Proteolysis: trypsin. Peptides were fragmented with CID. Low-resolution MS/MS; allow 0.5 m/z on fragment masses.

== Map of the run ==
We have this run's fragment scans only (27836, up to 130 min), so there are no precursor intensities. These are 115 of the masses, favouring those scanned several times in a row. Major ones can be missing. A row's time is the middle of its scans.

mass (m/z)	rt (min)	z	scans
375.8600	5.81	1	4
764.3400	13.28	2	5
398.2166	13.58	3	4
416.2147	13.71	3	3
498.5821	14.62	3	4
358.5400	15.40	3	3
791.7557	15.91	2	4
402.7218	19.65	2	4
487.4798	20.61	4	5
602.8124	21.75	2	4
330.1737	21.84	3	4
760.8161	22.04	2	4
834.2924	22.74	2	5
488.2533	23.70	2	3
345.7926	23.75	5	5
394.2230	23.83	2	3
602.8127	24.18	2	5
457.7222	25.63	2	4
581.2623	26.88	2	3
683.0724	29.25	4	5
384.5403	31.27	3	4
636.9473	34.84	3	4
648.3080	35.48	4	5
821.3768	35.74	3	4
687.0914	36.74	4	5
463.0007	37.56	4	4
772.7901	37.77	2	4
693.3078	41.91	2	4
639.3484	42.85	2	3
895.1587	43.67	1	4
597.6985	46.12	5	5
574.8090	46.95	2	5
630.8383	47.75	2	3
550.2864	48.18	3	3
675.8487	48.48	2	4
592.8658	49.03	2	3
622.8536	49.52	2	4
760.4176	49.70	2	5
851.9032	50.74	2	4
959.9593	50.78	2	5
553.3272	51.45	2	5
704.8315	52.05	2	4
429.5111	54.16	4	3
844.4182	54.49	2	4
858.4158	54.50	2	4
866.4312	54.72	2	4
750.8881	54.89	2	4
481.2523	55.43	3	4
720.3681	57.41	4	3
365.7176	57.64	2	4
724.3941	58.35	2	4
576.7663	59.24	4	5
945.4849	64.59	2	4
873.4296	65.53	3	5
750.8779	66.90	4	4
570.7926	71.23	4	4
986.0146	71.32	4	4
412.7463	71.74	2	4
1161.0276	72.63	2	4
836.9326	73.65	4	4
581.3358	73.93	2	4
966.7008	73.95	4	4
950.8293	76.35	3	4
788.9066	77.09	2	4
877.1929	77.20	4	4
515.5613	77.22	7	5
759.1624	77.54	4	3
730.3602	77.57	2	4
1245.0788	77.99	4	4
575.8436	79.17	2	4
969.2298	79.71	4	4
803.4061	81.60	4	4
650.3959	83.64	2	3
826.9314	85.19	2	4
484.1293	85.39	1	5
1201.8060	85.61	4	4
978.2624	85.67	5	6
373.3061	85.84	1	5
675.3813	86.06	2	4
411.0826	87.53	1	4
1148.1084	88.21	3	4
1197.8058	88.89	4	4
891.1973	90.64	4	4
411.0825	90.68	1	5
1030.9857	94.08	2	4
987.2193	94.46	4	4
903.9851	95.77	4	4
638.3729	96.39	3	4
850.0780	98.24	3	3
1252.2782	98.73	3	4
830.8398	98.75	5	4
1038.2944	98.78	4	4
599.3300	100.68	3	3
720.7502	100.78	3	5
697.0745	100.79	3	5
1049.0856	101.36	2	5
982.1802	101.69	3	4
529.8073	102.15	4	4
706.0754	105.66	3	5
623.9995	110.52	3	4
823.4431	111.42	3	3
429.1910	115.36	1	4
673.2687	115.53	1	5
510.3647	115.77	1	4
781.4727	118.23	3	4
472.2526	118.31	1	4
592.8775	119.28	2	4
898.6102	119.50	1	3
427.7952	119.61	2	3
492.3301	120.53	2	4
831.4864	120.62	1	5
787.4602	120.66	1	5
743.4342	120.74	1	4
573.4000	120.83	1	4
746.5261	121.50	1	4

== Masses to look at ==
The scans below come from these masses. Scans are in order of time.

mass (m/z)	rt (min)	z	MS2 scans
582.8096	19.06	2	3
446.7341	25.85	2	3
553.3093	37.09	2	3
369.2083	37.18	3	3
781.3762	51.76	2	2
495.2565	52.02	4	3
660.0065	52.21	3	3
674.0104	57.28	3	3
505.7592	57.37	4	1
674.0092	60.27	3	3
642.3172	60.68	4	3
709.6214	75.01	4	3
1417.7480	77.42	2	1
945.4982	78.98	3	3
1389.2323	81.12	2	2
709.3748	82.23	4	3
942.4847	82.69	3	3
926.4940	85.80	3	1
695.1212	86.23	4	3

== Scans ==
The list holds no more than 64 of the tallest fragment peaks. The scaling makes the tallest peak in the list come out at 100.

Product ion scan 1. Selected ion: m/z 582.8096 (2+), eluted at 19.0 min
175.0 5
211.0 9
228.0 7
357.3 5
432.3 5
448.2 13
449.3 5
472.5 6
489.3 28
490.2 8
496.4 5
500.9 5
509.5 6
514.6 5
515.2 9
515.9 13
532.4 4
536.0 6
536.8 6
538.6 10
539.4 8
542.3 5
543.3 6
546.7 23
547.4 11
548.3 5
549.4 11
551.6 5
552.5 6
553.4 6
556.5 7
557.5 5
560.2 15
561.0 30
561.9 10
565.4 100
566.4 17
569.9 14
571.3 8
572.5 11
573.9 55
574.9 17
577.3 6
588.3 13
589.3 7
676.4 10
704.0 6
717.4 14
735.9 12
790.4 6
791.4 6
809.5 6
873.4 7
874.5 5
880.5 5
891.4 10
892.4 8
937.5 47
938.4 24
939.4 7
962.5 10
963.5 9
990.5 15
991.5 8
Explained peaks: 432.3 [y4]; 489.3 [y5 +G]; 588.3 [y6 +V]; 717.4 [y7 +E]; 880.5 [y8 +Y]; 937.5 [y9 +G]; 547.4 [y10²⁺ +R]; 228.0 [b2 +AR]; 448.2 [b4 +GY]; 577.3 [b5 +E]; 676.4 [b6 +V]; 790.4 [b8 +GG]; 891.4 [b9 +T]; 990.5 [b10 +V]; 357.3 [y3-H2O]; 571.3 [y6-NH3]; 211.0 [b2-NH3]; 560.2 [b5-NH3]; 873.4 [b9-H2O]; 573.9 [prec-H2O²⁺]; 449.3 [b4+i]; 490.2 [y5+i]; 589.3 [y6+i]; 938.4 [y9+i]; 991.5 [b10+i]
Possible peptides:
  ARGYEVGGTVR [99%]

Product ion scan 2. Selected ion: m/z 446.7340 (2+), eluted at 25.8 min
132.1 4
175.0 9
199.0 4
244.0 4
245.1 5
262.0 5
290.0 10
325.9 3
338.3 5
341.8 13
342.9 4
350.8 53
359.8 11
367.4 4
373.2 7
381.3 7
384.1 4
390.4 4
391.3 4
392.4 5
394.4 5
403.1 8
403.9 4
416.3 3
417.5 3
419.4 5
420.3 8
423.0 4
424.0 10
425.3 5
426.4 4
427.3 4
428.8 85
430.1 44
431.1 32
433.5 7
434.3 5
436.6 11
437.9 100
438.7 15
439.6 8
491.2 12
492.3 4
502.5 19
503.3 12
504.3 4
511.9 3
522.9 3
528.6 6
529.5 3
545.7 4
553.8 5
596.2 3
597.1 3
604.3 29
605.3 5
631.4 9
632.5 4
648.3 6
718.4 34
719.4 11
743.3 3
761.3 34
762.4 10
Explained peaks: 132.1 [y1 +L]; 245.1 [y2 +L]; 502.5 [y4 +EK]; 631.4 [y5 +E]; 718.4 [y6 +S]; 359.8 [y6²⁺]; 403.1 [y7²⁺ +S]; 175.0 [b2 +SS]; 262.0 [b3 +S]; 648.3 [b6 +EEK]; 761.3 [b7 +L]; 244.0 [b3-H2O]; 743.3 [b7-H2O]; 437.9 [prec-H2O²⁺]; 632.5 [y5+i]; 719.4 [y6+i]; 762.4 [b7+i]
Possible peptides:
  SSSEEKLL [99%]

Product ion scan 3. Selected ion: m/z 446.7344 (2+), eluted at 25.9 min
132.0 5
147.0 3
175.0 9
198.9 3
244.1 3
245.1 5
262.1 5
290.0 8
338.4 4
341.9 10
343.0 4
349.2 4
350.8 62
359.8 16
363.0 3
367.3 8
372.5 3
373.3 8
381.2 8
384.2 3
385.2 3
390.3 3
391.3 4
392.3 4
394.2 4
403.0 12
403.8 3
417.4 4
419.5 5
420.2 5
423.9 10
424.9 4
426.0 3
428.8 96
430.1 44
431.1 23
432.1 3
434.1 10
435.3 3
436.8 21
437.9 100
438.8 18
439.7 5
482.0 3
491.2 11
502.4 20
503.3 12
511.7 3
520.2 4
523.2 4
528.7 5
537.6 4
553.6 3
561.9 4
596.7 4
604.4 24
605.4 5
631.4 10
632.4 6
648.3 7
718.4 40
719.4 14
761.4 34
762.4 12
The same precursor as scan 2 and at about the same time. The peaks in common include that scan's b3, b6, b7, y1, y4, y5, y6 and y6²⁺.
Explained peaks: 132.0 [y1 +L]; 373.3 [y3 +KL]; 502.4 [y4 +E]; 631.4 [y5 +E]; 718.4 [y6 +S]; 359.8 [y6²⁺]; 175.0 [b2 +SS]; 262.1 [b3 +S]; 391.3 [b4 +E]; 520.2 [b5 +E]; 648.3 [b6 +K]; 761.4 [b7 +L]; 350.8 [y6-H2O²⁺]; 244.1 [b3-H2O]; 437.9 [prec-H2O²⁺]; 632.4 [y5+i]; 719.4 [y6+i]; 762.4 [b7+i]
Possible peptides:
  SSSEEKLL [99%]

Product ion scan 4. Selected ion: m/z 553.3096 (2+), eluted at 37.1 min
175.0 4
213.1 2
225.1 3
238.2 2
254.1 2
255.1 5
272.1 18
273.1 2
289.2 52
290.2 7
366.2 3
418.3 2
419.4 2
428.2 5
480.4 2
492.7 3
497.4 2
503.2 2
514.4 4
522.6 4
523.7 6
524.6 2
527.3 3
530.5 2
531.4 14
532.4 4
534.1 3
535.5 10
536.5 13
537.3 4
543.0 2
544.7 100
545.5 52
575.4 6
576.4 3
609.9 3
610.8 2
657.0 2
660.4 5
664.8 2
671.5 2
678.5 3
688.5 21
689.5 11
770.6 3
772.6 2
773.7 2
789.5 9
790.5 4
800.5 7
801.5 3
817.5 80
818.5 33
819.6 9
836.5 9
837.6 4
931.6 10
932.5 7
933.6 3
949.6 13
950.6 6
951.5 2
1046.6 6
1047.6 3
Explained peaks: 175.0 [y1 +R]; 289.2 [y2 +N]; 418.3 [y3 +E]; 531.4 [y4 +L]; 678.5 [y5 +F]; 836.5 [y7 +GT]; 949.6 [y8 +L]; 428.2 [b4]; 575.4 [b5 +F]; 688.5 [b6 +L]; 817.5 [b7 +E]; 931.6 [b8 +N]; 272.1 [y2-NH3]; 514.4 [y4-NH3]; 660.4 [y5-H2O]; 671.5 [b6-NH3]; 800.5 [b7-NH3]; 789.5 [a7]; 544.7 [prec-H2O²⁺]; 532.4 [y4+i]; 576.4 [b5+i]; 689.5 [b6+i]; 801.5 [b7-NH3+i]; 818.5 [b7+i]; 837.6 [y7+i]; 950.6 [y8+i]
Possible peptides:
  RLGTFLENR [99%]

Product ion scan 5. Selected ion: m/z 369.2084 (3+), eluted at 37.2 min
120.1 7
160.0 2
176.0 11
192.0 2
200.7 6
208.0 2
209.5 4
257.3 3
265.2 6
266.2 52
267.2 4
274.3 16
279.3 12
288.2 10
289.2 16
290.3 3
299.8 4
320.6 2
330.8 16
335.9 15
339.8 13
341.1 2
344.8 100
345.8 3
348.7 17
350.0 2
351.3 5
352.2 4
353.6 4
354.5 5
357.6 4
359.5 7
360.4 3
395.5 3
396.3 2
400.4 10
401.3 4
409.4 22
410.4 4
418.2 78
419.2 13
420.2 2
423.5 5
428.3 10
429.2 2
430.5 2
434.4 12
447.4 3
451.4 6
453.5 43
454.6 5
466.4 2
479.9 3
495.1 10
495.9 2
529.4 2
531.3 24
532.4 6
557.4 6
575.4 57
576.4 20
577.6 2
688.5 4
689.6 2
Same neutral mass as scan 4, in a different charge state and at about the same time. Shared peaks include scan 4's b4, b5, b6, y2, y3 and y4.
Explained peaks: 289.2 [y2 +NR]; 418.2 [y3 +E]; 531.3 [y4 +L]; 266.2 [y4²⁺]; 339.8 [y5²⁺ +F]; 428.3 [b4]; 575.4 [b5 +F]; 288.2 [b5²⁺]; 688.5 [b6 +L]; 344.8 [b6²⁺]; 409.4 [b7²⁺ +E]; 330.8 [y5-H2O²⁺]; 279.3 [b5-H2O²⁺]; 335.9 [b6-H2O²⁺]; 120.1 [immonium F]; 419.2 [y3+i]; 429.2 [b4+i]; 532.4 [y4+i]; 576.4 [b5+i]; 689.6 [b6+i]
Possible peptides:
  RLGTFLENR [99%]

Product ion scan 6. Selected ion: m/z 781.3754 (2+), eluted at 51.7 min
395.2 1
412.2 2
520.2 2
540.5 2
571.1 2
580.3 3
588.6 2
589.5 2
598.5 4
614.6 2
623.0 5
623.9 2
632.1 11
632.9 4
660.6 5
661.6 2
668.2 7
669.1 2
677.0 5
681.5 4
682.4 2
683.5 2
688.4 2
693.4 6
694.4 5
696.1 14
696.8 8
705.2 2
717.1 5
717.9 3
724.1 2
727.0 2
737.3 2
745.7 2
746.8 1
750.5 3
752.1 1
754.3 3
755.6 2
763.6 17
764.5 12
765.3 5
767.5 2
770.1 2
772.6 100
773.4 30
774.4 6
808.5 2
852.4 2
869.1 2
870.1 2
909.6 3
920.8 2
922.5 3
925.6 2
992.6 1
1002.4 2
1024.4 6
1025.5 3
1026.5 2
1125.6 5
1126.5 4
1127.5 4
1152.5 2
Explained peaks: 693.4 [y6]; 808.5 [y7 +D]; 1024.4 [y9 +CL]; 1125.6 [y10 +T]; 632.1 [y11²⁺ +H]; 688.4 [y12²⁺ +I]; 754.3 [b7]; 520.2 [b5-H2O]; 772.6 [prec-H2O²⁺]; 1025.5 [y9+i]; 1126.5 [y10+i]
Possible peptides:
  EGIHTCLDTNGFVR [99%]

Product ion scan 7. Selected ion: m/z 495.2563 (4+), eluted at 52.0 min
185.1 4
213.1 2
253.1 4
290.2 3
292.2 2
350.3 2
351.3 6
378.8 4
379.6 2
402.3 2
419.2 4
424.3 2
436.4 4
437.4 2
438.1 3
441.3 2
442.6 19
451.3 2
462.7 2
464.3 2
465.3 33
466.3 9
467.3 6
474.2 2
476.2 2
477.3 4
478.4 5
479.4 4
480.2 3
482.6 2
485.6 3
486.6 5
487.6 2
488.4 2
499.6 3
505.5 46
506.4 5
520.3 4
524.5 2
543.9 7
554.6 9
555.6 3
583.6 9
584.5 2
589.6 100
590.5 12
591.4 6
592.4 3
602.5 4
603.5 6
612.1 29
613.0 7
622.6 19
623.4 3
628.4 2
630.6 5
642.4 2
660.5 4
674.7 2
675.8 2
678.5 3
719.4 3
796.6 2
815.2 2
Explained peaks: 290.2 [y2 +DR]; 419.2 [y3 +E]; 520.3 [y4 +T]; 719.4 [y6 +QA]; 554.6 [y9²⁺ +IFK]; 612.1 [y10²⁺ +D]; 505.5 [y12³⁺ +YK]; 589.6 [y14³⁺ +HD]; 622.6 [y15³⁺ +V]; 213.1 [b2 +IV]; 350.3 [b3 +H]; 465.3 [b4 +D]; 628.4 [b5 +Y]; 466.3 [b4+i]
Possible peptides:
  IVHDYKDIFKQATEDR [99%]

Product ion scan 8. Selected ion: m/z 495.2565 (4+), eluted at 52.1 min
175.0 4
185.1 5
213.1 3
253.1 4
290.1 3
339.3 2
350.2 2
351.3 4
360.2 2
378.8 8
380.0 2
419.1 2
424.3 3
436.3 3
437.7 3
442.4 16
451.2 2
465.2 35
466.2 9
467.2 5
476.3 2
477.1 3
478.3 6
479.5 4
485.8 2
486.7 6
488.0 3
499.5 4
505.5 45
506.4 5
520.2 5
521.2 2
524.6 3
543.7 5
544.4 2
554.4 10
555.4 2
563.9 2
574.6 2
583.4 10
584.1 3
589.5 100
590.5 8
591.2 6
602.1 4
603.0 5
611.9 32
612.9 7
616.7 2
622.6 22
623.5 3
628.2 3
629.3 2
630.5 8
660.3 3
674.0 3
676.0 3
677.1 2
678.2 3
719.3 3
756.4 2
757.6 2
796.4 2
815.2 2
Same precursor as scan 7 and at about the same time. The peaks in common include that scan's y3, y4, y6, y9²⁺, y10²⁺, y12³⁺, y14³⁺ and y15³⁺.
Explained peaks: 175.0 [y1 +R]; 290.1 [y2 +D]; 419.1 [y3 +E]; 520.2 [y4 +T]; 591.2 [y5 +A]; 719.3 [y6 +Q]; 554.4 [y9²⁺ +IFK]; 611.9 [y10²⁺ +D]; 676.0 [y11²⁺ +K]; 505.5 [y12³⁺ +Y]; 589.5 [y14³⁺ +HD]; 622.6 [y15³⁺ +V]; 213.1 [b2 +IV]; 465.2 [b4 +HD]; 628.2 [b5 +Y]; 756.4 [b6 +K]; 583.4 [y14-H2O³⁺]; 185.1 [a2]; 466.2 [b4+i]; 521.2 [y4+i]
Possible peptides:
  IVHDYKDIFKQATEDR [99%]

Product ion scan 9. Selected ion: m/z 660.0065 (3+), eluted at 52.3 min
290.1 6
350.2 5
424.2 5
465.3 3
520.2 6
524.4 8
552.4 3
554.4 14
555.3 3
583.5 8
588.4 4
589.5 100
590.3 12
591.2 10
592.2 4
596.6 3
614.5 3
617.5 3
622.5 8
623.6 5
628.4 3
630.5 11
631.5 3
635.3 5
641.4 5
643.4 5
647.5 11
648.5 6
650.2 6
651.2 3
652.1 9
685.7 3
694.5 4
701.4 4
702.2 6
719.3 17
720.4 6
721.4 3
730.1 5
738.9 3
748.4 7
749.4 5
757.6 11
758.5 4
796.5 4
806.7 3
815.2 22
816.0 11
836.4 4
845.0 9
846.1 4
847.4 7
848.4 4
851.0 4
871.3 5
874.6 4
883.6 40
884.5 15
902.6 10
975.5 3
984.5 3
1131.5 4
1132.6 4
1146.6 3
Same neutral mass as scan 8, in a different charge state and at about the same time. Recurring here: scan 8's b4, b5, y2, y4, y6, y9²⁺ and y14³⁺.
Explained peaks: 290.1 [y2 +DR]; 520.2 [y4 +TE]; 719.3 [y6 +QA]; 847.4 [y7 +K]; 554.4 [y9²⁺ +IF]; 757.6 [y12²⁺ +YKD]; 815.2 [y13²⁺ +D]; 883.6 [y14²⁺ +H]; 589.5 [y14³⁺]; 350.2 [b3 +IVH]; 465.3 [b4 +D]; 628.4 [b5 +Y]; 871.3 [b7 +KD]; 984.5 [b8 +I]; 1131.5 [b9 +F]; 630.5 [b10²⁺ +K]; 694.5 [b11²⁺ +Q]; 730.1 [b12²⁺ +A]; 845.0 [b14²⁺ +TE]; 902.6 [b15²⁺ +D]; 701.4 [y6-H2O]; 720.4 [y6+i]; 848.4 [y7+i]; 1132.6 [b9+i]
Possible peptides:
  IVHDYKDIFKQATEDR [99%]

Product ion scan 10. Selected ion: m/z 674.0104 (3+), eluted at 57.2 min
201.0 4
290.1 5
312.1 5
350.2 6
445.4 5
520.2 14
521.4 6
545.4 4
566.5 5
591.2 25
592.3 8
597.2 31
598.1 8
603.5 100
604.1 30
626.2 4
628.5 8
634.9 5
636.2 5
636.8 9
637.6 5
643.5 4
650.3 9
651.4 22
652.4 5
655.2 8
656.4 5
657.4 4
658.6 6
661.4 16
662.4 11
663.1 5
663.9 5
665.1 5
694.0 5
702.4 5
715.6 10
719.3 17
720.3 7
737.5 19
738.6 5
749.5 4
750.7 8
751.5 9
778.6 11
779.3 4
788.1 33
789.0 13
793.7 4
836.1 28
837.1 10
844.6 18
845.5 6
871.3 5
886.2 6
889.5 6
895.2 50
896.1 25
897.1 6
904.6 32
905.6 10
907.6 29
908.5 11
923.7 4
Relative to scan 9, this peptide measures about 42.01 Da heavier. Shared peaks include scan 9's b3, y2, y4 and y6. Moved by the same mass, divided by the ion's charge: that scan's b10²⁺ to 651.4, b11²⁺ to 715.6, y7 to 889.5, y12²⁺ to 778.6, y13²⁺ to 836.1.
Explained peaks: 290.1 [y2 +DR]; 520.2 [y4 +TE]; 591.2 [y5 +A]; 719.3 [y6 +Q]; 889.5 [y7 +K(+42.01)]; 778.6 [y12²⁺]; 836.1 [y13²⁺ +D]; 904.6 [y14²⁺ +H]; 603.5 [y14³⁺]; 350.2 [b3 +IVH]; 651.4 [b10²⁺]; 715.6 [b11²⁺ +Q]; 521.4 [y4+i]; 592.3 [y5+i]; 720.3 [y6+i]
Possible peptides:
  IVHDYKDIFK(+42.01)QATEDR [99%]

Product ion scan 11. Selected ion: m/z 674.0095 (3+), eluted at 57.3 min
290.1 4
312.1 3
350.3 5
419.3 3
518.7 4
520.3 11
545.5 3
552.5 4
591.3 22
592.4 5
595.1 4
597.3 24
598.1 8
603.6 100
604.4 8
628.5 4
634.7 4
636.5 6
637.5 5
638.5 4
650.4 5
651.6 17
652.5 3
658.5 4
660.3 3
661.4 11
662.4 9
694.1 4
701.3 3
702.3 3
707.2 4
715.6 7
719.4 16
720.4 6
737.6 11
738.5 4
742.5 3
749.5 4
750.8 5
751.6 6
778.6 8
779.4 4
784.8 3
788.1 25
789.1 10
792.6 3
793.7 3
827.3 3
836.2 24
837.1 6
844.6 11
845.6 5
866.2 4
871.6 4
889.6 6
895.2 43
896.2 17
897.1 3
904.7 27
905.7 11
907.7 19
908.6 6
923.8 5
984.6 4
The same precursor as scan 10 and at about the same time. Shared peaks include that scan's y4, y5, y6, y7, y12²⁺, y13²⁺, y14²⁺ and y14³⁺.
Explained peaks: 290.1 [y2 +DR]; 419.3 [y3 +E]; 520.3 [y4 +T]; 591.3 [y5 +A]; 719.4 [y6 +Q]; 889.6 [y7 +K(+42.01)]; 778.6 [y12²⁺]; 836.2 [y13²⁺ +D]; 904.7 [y14²⁺ +H]; 603.6 [y14³⁺]; 350.3 [b3 +IVH]; 628.5 [b5 +DY]; 984.6 [b8 +KDI]; 651.6 [b10²⁺ +FK(+42.01)]; 592.4 [y5+i]; 720.4 [y6+i]
Possible peptides:
  IVHDYKDIFK(+42.01)QATEDR [99%]

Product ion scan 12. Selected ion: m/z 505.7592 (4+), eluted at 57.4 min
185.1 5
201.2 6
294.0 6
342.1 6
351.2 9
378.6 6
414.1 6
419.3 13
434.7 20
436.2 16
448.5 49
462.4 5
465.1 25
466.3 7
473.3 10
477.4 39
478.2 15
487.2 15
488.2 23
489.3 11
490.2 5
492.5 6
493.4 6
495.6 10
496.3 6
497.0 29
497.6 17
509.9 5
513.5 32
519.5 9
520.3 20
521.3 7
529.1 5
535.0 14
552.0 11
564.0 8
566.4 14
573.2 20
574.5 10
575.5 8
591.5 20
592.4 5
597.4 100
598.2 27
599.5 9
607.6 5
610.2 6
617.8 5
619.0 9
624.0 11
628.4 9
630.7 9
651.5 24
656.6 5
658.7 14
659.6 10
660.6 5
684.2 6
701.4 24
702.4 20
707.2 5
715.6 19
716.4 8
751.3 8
Same neutral mass as scan 11, at another charge and at about the same time. The peaks in common include that scan's b5, b10²⁺, y3, y4 and y5.
Explained peaks: 419.3 [y3 +EDR]; 520.3 [y4 +T]; 591.5 [y5 +A]; 628.4 [b5]; 651.5 [b10²⁺]; 715.6 [b11²⁺ +Q]; 477.4 [b11³⁺]; 751.3 [b12²⁺ +A]; 701.4 [y6-H2O]; 513.5 [y12-H2O³⁺]; 465.1 [b4 or y11³⁺]; 566.4 [b9²⁺ or y9-H2O²⁺]; 521.3 [y4+i]; 592.4 [y5+i]
Possible peptides:
  IVHDYKDIFK(+42.01)QATEDR [98%]

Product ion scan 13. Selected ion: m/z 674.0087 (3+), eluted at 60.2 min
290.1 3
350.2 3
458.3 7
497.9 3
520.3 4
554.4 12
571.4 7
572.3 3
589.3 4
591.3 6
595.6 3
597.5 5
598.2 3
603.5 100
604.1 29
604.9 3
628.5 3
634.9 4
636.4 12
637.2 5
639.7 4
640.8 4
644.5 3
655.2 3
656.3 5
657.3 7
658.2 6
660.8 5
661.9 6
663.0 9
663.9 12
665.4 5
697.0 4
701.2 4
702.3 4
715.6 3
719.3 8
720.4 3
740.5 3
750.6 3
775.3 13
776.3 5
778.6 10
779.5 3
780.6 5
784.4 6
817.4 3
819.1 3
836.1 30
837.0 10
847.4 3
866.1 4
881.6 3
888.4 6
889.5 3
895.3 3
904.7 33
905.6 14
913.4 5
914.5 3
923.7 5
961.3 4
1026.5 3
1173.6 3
The same precursor as scan 11, but 3 min later. A modification may sit on another residue here, which would move the fragments between the two sites. Shared peaks include scan 11's y2, y4, y5, y6, y12²⁺, y13²⁺, y14²⁺ and y14³⁺.
Explained peaks: 290.1 [y2 +DR]; 520.3 [y4 +TE]; 591.3 [y5 +A]; 719.3 [y6 +Q]; 847.4 [y7 +K]; 497.9 [y8²⁺ +F]; 554.4 [y9²⁺ +I]; 697.0 [y11²⁺ +K(+42.01)D]; 778.6 [y12²⁺ +Y]; 836.1 [y13²⁺ +D]; 904.7 [y14²⁺ +H]; 603.5 [y14³⁺]; 636.4 [y15³⁺ +V]; 350.2 [b3 +IVH]; 913.4 [b7]; 1026.5 [b8 +I]; 1173.6 [b9 +F]; 866.1 [b14²⁺]; 720.4 [y6+i]; 914.5 [b7+i]
Possible peptides:
  IVHDYK(+42.01)DIFKQATEDR [99%]

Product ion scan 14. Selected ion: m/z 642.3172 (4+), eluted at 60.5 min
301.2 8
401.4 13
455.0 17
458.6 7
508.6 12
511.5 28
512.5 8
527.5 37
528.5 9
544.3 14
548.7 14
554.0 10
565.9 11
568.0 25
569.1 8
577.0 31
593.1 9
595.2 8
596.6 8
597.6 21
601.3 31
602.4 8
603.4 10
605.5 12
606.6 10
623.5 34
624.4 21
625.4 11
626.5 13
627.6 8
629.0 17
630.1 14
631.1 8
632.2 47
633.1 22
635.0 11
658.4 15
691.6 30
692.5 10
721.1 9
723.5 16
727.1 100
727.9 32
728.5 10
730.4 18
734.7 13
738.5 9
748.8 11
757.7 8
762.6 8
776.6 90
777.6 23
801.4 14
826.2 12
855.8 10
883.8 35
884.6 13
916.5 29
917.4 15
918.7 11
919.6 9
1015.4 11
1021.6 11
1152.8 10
Explained peaks: 544.3 [y4]; 601.3 [y5 +G]; 301.2 [y5²⁺]; 730.4 [y6 +E]; 801.4 [y7 +A]; 401.4 [y7²⁺]; 916.5 [y8 +D]; 458.6 [y8²⁺]; 1015.4 [y9 +V]; 508.6 [y9²⁺]; 757.7 [y15²⁺]; 527.5 [b8²⁺]; 635.0 [b11²⁺ +SAG]; 691.6 [b12²⁺ +L]; 727.1 [b13²⁺ +A]; 776.6 [b14²⁺ +V]; 826.2 [b15²⁺ +V]; 883.8 [b16²⁺ +D]; 602.4 [y5+i]; 917.4 [y8+i]
Possible peptides:
  RLEYRGYDSAGLAVVDAEGHMTR [99%]

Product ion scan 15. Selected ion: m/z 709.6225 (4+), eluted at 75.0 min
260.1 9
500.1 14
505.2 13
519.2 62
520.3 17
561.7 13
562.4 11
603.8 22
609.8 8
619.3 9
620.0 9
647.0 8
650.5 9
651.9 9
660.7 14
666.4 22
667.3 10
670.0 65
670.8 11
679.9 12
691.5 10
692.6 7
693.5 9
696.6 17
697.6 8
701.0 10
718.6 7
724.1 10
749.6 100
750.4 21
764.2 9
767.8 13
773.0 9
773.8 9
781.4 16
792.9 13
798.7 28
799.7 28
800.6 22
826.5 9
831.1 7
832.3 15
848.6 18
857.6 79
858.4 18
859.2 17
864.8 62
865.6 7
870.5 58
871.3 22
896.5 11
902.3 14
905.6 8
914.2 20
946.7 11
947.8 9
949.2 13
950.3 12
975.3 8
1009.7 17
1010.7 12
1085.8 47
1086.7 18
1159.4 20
Explained peaks: 519.2 [y4]; 260.1 [y4²⁺]; 666.4 [y5 +F]; 781.4 [y6 +D]; 701.0 [y11²⁺]; 749.6 [y12²⁺ +P]; 857.6 [y14²⁺ +DT]; 914.2 [y15²⁺ +L]; 870.5 [y22³⁺]; 896.5 [b8]; 1009.7 [b9 +L]; 670.0 [b12²⁺ +LDT]; 718.6 [b13²⁺ +P]; 946.7 [b17²⁺]; 1085.8 [b19²⁺ +YD]; 1159.4 [b20²⁺ +F]; 832.3 [b15²⁺ or y21³⁺]; 520.3 [y4+i]; 667.3 [y5+i]; 1010.7 [b9+i]
Possible peptides:
  LLDTPIKN(+0.98)LLDTPVKTQYDFPSC(+57.02)R [90%]

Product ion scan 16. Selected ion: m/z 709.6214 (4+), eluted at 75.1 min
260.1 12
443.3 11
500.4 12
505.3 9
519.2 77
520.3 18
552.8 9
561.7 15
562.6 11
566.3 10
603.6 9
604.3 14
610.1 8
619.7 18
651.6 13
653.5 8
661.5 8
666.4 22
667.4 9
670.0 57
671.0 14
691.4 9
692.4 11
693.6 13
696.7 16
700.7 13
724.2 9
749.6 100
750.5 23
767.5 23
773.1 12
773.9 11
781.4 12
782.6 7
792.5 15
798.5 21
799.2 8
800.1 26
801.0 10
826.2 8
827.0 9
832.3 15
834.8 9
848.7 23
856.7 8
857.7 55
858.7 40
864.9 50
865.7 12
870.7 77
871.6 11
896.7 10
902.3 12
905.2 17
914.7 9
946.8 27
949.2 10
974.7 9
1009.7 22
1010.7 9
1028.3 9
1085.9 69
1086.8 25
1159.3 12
The same precursor as scan 15 and at about the same time. The peaks in common include scan 15's b19²⁺, b20²⁺, y4, y5, y6, y12²⁺, y14²⁺ and y22³⁺.
Explained peaks: 519.2 [y4]; 666.4 [y5 +F]; 781.4 [y6 +D]; 651.6 [y10²⁺]; 749.6 [y12²⁺ +PV]; 800.1 [y13²⁺ +T]; 857.7 [y14²⁺ +D]; 610.1 [y15³⁺ +L]; 870.7 [y22³⁺]; 443.3 [b4]; 653.5 [b6 +PI]; 896.7 [b8 +KN(+0.98)]; 1009.7 [b9 +L]; 619.7 [b11²⁺ +LD]; 670.0 [b12²⁺ +T]; 946.8 [b17²⁺]; 1085.9 [b19²⁺ +YD]; 1159.3 [b20²⁺ +F]; 832.3 [b15²⁺ or y21³⁺]; 1028.3 [y17²⁺ or b18²⁺]; 520.3 [y4+i]; 667.4 [y5+i]; 782.6 [y6+i]; 1010.7 [b9+i]
Possible peptides:
  LLDTPIKN(+0.98)LLDTPVKTQYDFPSC(+57.02)R [90%]

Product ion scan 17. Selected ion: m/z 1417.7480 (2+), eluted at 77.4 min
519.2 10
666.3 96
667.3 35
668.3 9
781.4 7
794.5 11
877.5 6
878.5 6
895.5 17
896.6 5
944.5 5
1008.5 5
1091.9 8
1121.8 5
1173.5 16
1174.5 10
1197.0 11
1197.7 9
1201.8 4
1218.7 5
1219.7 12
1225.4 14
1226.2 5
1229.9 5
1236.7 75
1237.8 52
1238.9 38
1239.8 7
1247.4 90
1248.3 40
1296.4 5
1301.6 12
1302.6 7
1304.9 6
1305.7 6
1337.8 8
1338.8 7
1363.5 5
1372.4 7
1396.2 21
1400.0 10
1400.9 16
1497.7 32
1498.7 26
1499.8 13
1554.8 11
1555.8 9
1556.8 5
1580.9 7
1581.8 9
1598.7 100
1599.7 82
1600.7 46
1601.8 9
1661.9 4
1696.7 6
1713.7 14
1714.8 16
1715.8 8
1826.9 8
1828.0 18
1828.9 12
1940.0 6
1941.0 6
Explained peaks: 519.2 [y4]; 666.3 [y5 +F]; 944.5 [y7 +YD]; 1173.5 [y9 +TQ]; 1301.6 [y10 +K]; 1497.7 [y12 +PV]; 1598.7 [y13 +T]; 1713.7 [y14 +D]; 1826.9 [y15 +L]; 1940.0 [y16 +L]; 1197.0 [y20²⁺]; 1247.4 [y21²⁺ +T]; 1304.9 [y22²⁺ +D]; 895.5 [b8]; 1008.5 [b9 +L]; 1121.8 [b10 +L]; 1236.7 [b11 +D]; 1337.8 [b12 +T]; 1661.9 [b15 +PVK]; 1580.9 [y13-H2O]; 1581.8 [y13-NH3]; 1696.7 [y14-NH3]; 877.5 [b8-H2O]; 1218.7 [b11-H2O]; 1219.7 [b11-NH3]; 667.3 [y5+i]; 896.6 [b8+i]; 1174.5 [y9+i]; 1237.8 [b11+i]; 1302.6 [y10+i]; 1338.8 [b12+i]; 1498.7 [y12+i]; 1599.7 [y13+i]; 1714.8 [y14+i]; 1941.0 [y16+i]
Possible peptides:
  LLDTPIKNLLDTPVKTQYDFPSC(+57.02)R [99%]

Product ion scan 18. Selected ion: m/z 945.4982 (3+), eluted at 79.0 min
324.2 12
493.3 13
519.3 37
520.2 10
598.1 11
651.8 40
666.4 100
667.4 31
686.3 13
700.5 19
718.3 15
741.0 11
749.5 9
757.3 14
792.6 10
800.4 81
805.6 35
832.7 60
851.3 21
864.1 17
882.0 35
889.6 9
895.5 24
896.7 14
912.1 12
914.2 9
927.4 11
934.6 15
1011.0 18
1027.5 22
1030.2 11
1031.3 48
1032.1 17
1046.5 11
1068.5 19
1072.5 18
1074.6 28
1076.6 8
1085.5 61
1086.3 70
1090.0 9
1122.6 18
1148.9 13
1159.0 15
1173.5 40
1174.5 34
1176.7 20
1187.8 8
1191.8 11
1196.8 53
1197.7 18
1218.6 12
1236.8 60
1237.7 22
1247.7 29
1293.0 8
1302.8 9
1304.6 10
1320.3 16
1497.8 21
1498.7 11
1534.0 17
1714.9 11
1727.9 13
The same neutral mass as scan 17, at another charge, but 2 min later. Shared peaks include that scan's b8, b11, y4, y5, y9, y12, y20²⁺ and y22²⁺.
Explained peaks: 519.3 [y4]; 666.4 [y5 +F]; 1072.5 [y8 +QYD]; 1173.5 [y9 +T]; 1497.8 [y12 +PVK]; 749.5 [y12²⁺]; 800.4 [y13²⁺ +T]; 914.2 [y15²⁺ +LD]; 1196.8 [y20²⁺]; 1304.6 [y22²⁺ +DT]; 895.5 [b8]; 1236.8 [b11 +LLD]; 1534.0 [b14 +TPV]; 882.0 [b16²⁺ +KT]; 1085.5 [b19²⁺ +QYD]; 1159.0 [b20²⁺ +F]; 805.6 [b21³⁺ +P]; 927.4 [y7-NH3]; 1187.8 [y20-H2O²⁺]; 324.2 [b3-H2O]; 1027.5 [y17²⁺ or b18²⁺]; 520.2 [y4+i]; 667.4 [y5+i]; 896.7 [b8+i]; 1174.5 [y9+i]; 1237.7 [b11+i]; 1498.7 [y12+i]
Possible peptides:
  LLDTPIKNLLDTPVKTQYDFPSC(+57.02)R [99%]

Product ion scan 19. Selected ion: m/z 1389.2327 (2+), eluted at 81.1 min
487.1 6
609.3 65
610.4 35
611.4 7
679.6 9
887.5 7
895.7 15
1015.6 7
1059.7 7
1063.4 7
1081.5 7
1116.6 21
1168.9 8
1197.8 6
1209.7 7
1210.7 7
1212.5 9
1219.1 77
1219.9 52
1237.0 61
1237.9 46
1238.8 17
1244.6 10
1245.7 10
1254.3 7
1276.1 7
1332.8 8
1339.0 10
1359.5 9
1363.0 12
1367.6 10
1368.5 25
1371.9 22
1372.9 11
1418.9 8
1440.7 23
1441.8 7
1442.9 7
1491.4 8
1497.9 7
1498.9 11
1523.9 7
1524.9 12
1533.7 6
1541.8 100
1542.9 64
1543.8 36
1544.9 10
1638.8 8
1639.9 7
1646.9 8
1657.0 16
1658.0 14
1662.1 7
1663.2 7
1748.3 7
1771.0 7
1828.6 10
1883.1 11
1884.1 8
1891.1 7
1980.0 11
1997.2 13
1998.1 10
Against scan 18, the neutral mass is about 57.02 Da lighter. Recurring here: that scan's b8 and b11. Moved by the same mass, divided by the ion's charge: scan 18's y5 to 609.3, y8 to 1015.6, y9 to 1116.6, y12 to 1440.7, y22²⁺ to 1276.1.
Explained peaks: 609.3 [y5]; 887.5 [y7 +YD]; 1015.6 [y8 +Q]; 1116.6 [y9 +T]; 1244.6 [y10 +K]; 1440.7 [y12 +PV]; 1541.8 [y13 +T]; 1657.0 [y14 +D]; 1883.1 [y16 +LL]; 1997.2 [y17 +N]; 1063.4 [y18²⁺ +K]; 1219.1 [y21²⁺ +TPI]; 1276.1 [y22²⁺ +D]; 1332.8 [y23²⁺ +L]; 895.7 [b8]; 1237.0 [b11 +LLD]; 1662.1 [b15]; 1891.1 [b17 +TQ]; 1523.9 [y13-H2O]; 1524.9 [y13-NH3]; 1638.8 [y14-H2O]; 1980.0 [y17-NH3]; 1209.7 [y21-H2O²⁺]; 1237.9 [b11+i]; 1441.8 [y12+i]; 1542.9 [y13+i]; 1658.0 [y14+i]; 1663.2 [b15+i]; 1884.1 [y16+i]; 1998.1 [y17+i]
Possible peptides:
  LLDTPIKNLLDTPVKTQYDFPSCR [99%]

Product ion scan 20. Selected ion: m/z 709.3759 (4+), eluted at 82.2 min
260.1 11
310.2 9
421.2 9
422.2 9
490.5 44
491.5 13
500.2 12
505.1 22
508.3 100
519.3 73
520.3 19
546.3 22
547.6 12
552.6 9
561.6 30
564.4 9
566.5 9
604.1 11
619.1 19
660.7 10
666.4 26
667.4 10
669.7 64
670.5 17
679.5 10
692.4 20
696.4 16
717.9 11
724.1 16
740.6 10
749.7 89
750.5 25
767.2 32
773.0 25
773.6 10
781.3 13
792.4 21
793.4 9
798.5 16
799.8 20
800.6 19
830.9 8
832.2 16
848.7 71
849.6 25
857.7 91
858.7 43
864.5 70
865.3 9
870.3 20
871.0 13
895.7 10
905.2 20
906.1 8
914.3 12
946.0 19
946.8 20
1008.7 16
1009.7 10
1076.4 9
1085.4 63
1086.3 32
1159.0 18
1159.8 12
The same neutral mass as scan 18, at another charge, but 3 min later. Recurring here: scan 18's b8, b19²⁺, b20²⁺, y4, y5, y12²⁺ and y15²⁺.
Explained peaks: 519.3 [y4]; 260.1 [y4²⁺]; 666.4 [y5 +F]; 781.3 [y6 +D]; 749.7 [y12²⁺]; 500.2 [y12³⁺]; 857.7 [y14²⁺ +DT]; 914.3 [y15²⁺ +L]; 870.3 [y22³⁺]; 895.7 [b8]; 1008.7 [b9 +L]; 505.1 [b9²⁺]; 561.6 [b10²⁺ +L]; 619.1 [b11²⁺ +D]; 669.7 [b12²⁺ +T]; 717.9 [b13²⁺ +P]; 946.0 [b17²⁺]; 1085.4 [b19²⁺ +YD]; 1159.0 [b20²⁺ +F]; 773.0 [b20³⁺]; 520.3 [y4+i]; 667.4 [y5+i]; 1009.7 [b9+i]
Possible peptides:
  LLDTPIKNLLDTPVKTQYDFPSC(+57.02)R [99%]

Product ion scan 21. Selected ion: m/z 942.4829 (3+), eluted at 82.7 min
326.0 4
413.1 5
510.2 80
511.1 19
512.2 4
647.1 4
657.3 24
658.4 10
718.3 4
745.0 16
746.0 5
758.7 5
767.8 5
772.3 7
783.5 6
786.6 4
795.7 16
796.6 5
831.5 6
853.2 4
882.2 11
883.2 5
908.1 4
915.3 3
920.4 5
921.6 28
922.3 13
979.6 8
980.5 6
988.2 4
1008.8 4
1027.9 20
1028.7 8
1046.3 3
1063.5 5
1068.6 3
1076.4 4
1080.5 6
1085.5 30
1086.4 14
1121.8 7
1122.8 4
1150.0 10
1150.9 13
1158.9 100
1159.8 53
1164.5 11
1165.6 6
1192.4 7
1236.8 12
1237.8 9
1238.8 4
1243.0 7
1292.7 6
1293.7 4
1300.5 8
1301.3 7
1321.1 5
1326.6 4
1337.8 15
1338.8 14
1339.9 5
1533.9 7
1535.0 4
Relative to scan 18, the neutral mass is about 9.05 Da lighter. The peaks in common include that scan's b11, b14, b16²⁺, b19²⁺ and b20²⁺. Moved by the same mass, divided by the ion's charge: that scan's y4 to 510.2, y5 to 657.3, y8 to 1063.5, y9 to 1164.5, y12²⁺ to 745.0.
Explained peaks: 326.0 [y2 +C(+47.98)R]; 413.1 [y3 +S]; 510.2 [y4 +P]; 657.3 [y5 +F]; 772.3 [y6 +D]; 1063.5 [y8 +QY]; 1164.5 [y9 +T]; 1292.7 [y10 +K]; 745.0 [y12²⁺ +PV]; 795.7 [y13²⁺ +T]; 853.2 [y14²⁺ +D]; 1192.4 [y20²⁺]; 1300.5 [y22²⁺ +DT]; 1008.8 [b9]; 1121.8 [b10 +L]; 1236.8 [b11 +D]; 1337.8 [b12 +T]; 1533.9 [b14 +PV]; 831.5 [b15²⁺ +K]; 882.2 [b16²⁺ +T]; 1027.9 [b18²⁺ +QY]; 1085.5 [b19²⁺ +D]; 1158.9 [b20²⁺ +F]; 1046.3 [y8-NH3]; 511.1 [y4+i]; 658.4 [y5+i]; 1122.8 [b10+i]; 1165.6 [y9+i]; 1237.8 [b11+i]; 1293.7 [y10+i]; 1338.8 [b12+i]; 1535.0 [b14+i]
Possible peptides:
  LLDTPIKNLLDTPVKTQYDFPSC(+47.98)R [85%]

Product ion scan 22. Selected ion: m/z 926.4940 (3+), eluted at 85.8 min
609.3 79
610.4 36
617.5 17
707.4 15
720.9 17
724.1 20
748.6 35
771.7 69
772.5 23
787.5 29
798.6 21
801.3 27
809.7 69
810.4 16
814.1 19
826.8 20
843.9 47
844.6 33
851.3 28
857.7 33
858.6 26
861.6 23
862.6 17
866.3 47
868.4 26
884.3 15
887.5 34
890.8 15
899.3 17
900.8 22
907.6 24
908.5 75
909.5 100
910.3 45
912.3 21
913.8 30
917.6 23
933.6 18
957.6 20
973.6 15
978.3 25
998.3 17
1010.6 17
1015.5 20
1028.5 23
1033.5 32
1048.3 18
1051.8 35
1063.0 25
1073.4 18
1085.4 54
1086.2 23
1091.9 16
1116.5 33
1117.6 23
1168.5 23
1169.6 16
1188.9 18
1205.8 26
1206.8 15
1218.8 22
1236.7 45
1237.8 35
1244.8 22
The same neutral mass as scan 19, in a different charge state, but 5 min later. The peaks in common include that scan's b11, y5, y7, y8, y9 and y10.
Explained peaks: 609.3 [y5]; 887.5 [y7 +YD]; 1015.5 [y8 +Q]; 1116.5 [y9 +T]; 1244.8 [y10 +K]; 720.9 [y12²⁺ +PV]; 771.7 [y13²⁺ +T]; 1168.5 [y20²⁺]; 1236.7 [b11]; 1085.4 [b19²⁺]; 1218.8 [y21²⁺ or b11-H2O]; 610.4 [y5+i]; 1117.6 [y9+i]; 1237.8 [b11+i]
Possible peptides:
  LLDTPIKNLLDTPVKTQYDFPSCR [99%]

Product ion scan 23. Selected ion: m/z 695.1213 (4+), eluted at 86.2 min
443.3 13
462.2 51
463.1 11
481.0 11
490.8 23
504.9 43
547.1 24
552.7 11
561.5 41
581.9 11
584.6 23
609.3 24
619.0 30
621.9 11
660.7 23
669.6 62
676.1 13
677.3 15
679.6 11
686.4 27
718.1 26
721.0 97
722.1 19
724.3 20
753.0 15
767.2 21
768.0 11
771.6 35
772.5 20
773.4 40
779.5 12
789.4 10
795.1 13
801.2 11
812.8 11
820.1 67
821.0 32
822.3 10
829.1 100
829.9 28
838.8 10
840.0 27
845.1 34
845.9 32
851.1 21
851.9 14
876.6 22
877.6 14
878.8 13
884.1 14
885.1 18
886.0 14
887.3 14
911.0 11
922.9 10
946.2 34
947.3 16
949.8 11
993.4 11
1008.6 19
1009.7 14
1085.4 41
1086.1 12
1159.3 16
Same neutral mass as scan 22, in a different charge state and at about the same time. The peaks in common include that scan's b19²⁺, y5, y12²⁺ and y13²⁺.
Explained peaks: 462.2 [y4]; 609.3 [y5 +F]; 724.3 [y6 +D]; 721.0 [y12²⁺]; 771.6 [y13²⁺ +T]; 829.1 [y14²⁺ +D]; 443.3 [b4]; 1008.6 [b9]; 504.9 [b9²⁺]; 561.5 [b10²⁺ +L]; 619.0 [b11²⁺ +D]; 669.6 [b12²⁺ +T]; 718.1 [b13²⁺ +P]; 946.2 [b17²⁺]; 1085.4 [b19²⁺ +YD]; 463.1 [y4+i]; 1009.7 [b9+i]
Possible peptides:
  LLDTPIKNLLDTPVKTQYDFPSCR [99%]

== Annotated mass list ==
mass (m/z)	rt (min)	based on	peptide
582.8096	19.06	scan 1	ARGYEVGGTVR
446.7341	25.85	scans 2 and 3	SSSEEKLL
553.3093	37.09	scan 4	RLGTFLENR
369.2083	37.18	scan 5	RLGTFLENR
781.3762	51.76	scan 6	EGIHTCLDTNGFVR
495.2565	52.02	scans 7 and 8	IVHDYKDIFKQATEDR
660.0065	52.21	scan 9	IVHDYKDIFKQATEDR
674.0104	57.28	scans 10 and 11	IVHDYKDIFK(+42.01)QATEDR
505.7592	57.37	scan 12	IVHDYKDIFK(+42.01)QATEDR
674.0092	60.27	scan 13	IVHDYK(+42.01)DIFKQATEDR
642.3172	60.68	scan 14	RLEYRGYDSAGLAVVDAEGHMTR
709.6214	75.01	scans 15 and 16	LLDTPIKN(+0.98)LLDTPVKTQYDFPSC(+57.02)R
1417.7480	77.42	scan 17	LLDTPIKNLLDTPVKTQYDFPSC(+57.02)R
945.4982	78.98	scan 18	LLDTPIKNLLDTPVKTQYDFPSC(+57.02)R
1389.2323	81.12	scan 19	LLDTPIKNLLDTPVKTQYDFPSCR
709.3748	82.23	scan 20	LLDTPIKNLLDTPVKTQYDFPSC(+57.02)R
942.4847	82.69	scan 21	LLDTPIKNLLDTPVKTQYDFPSC(+47.98)R
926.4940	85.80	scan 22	LLDTPIKNLLDTPVKTQYDFPSCR
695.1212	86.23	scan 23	LLDTPIKNLLDTPVKTQYDFPSCR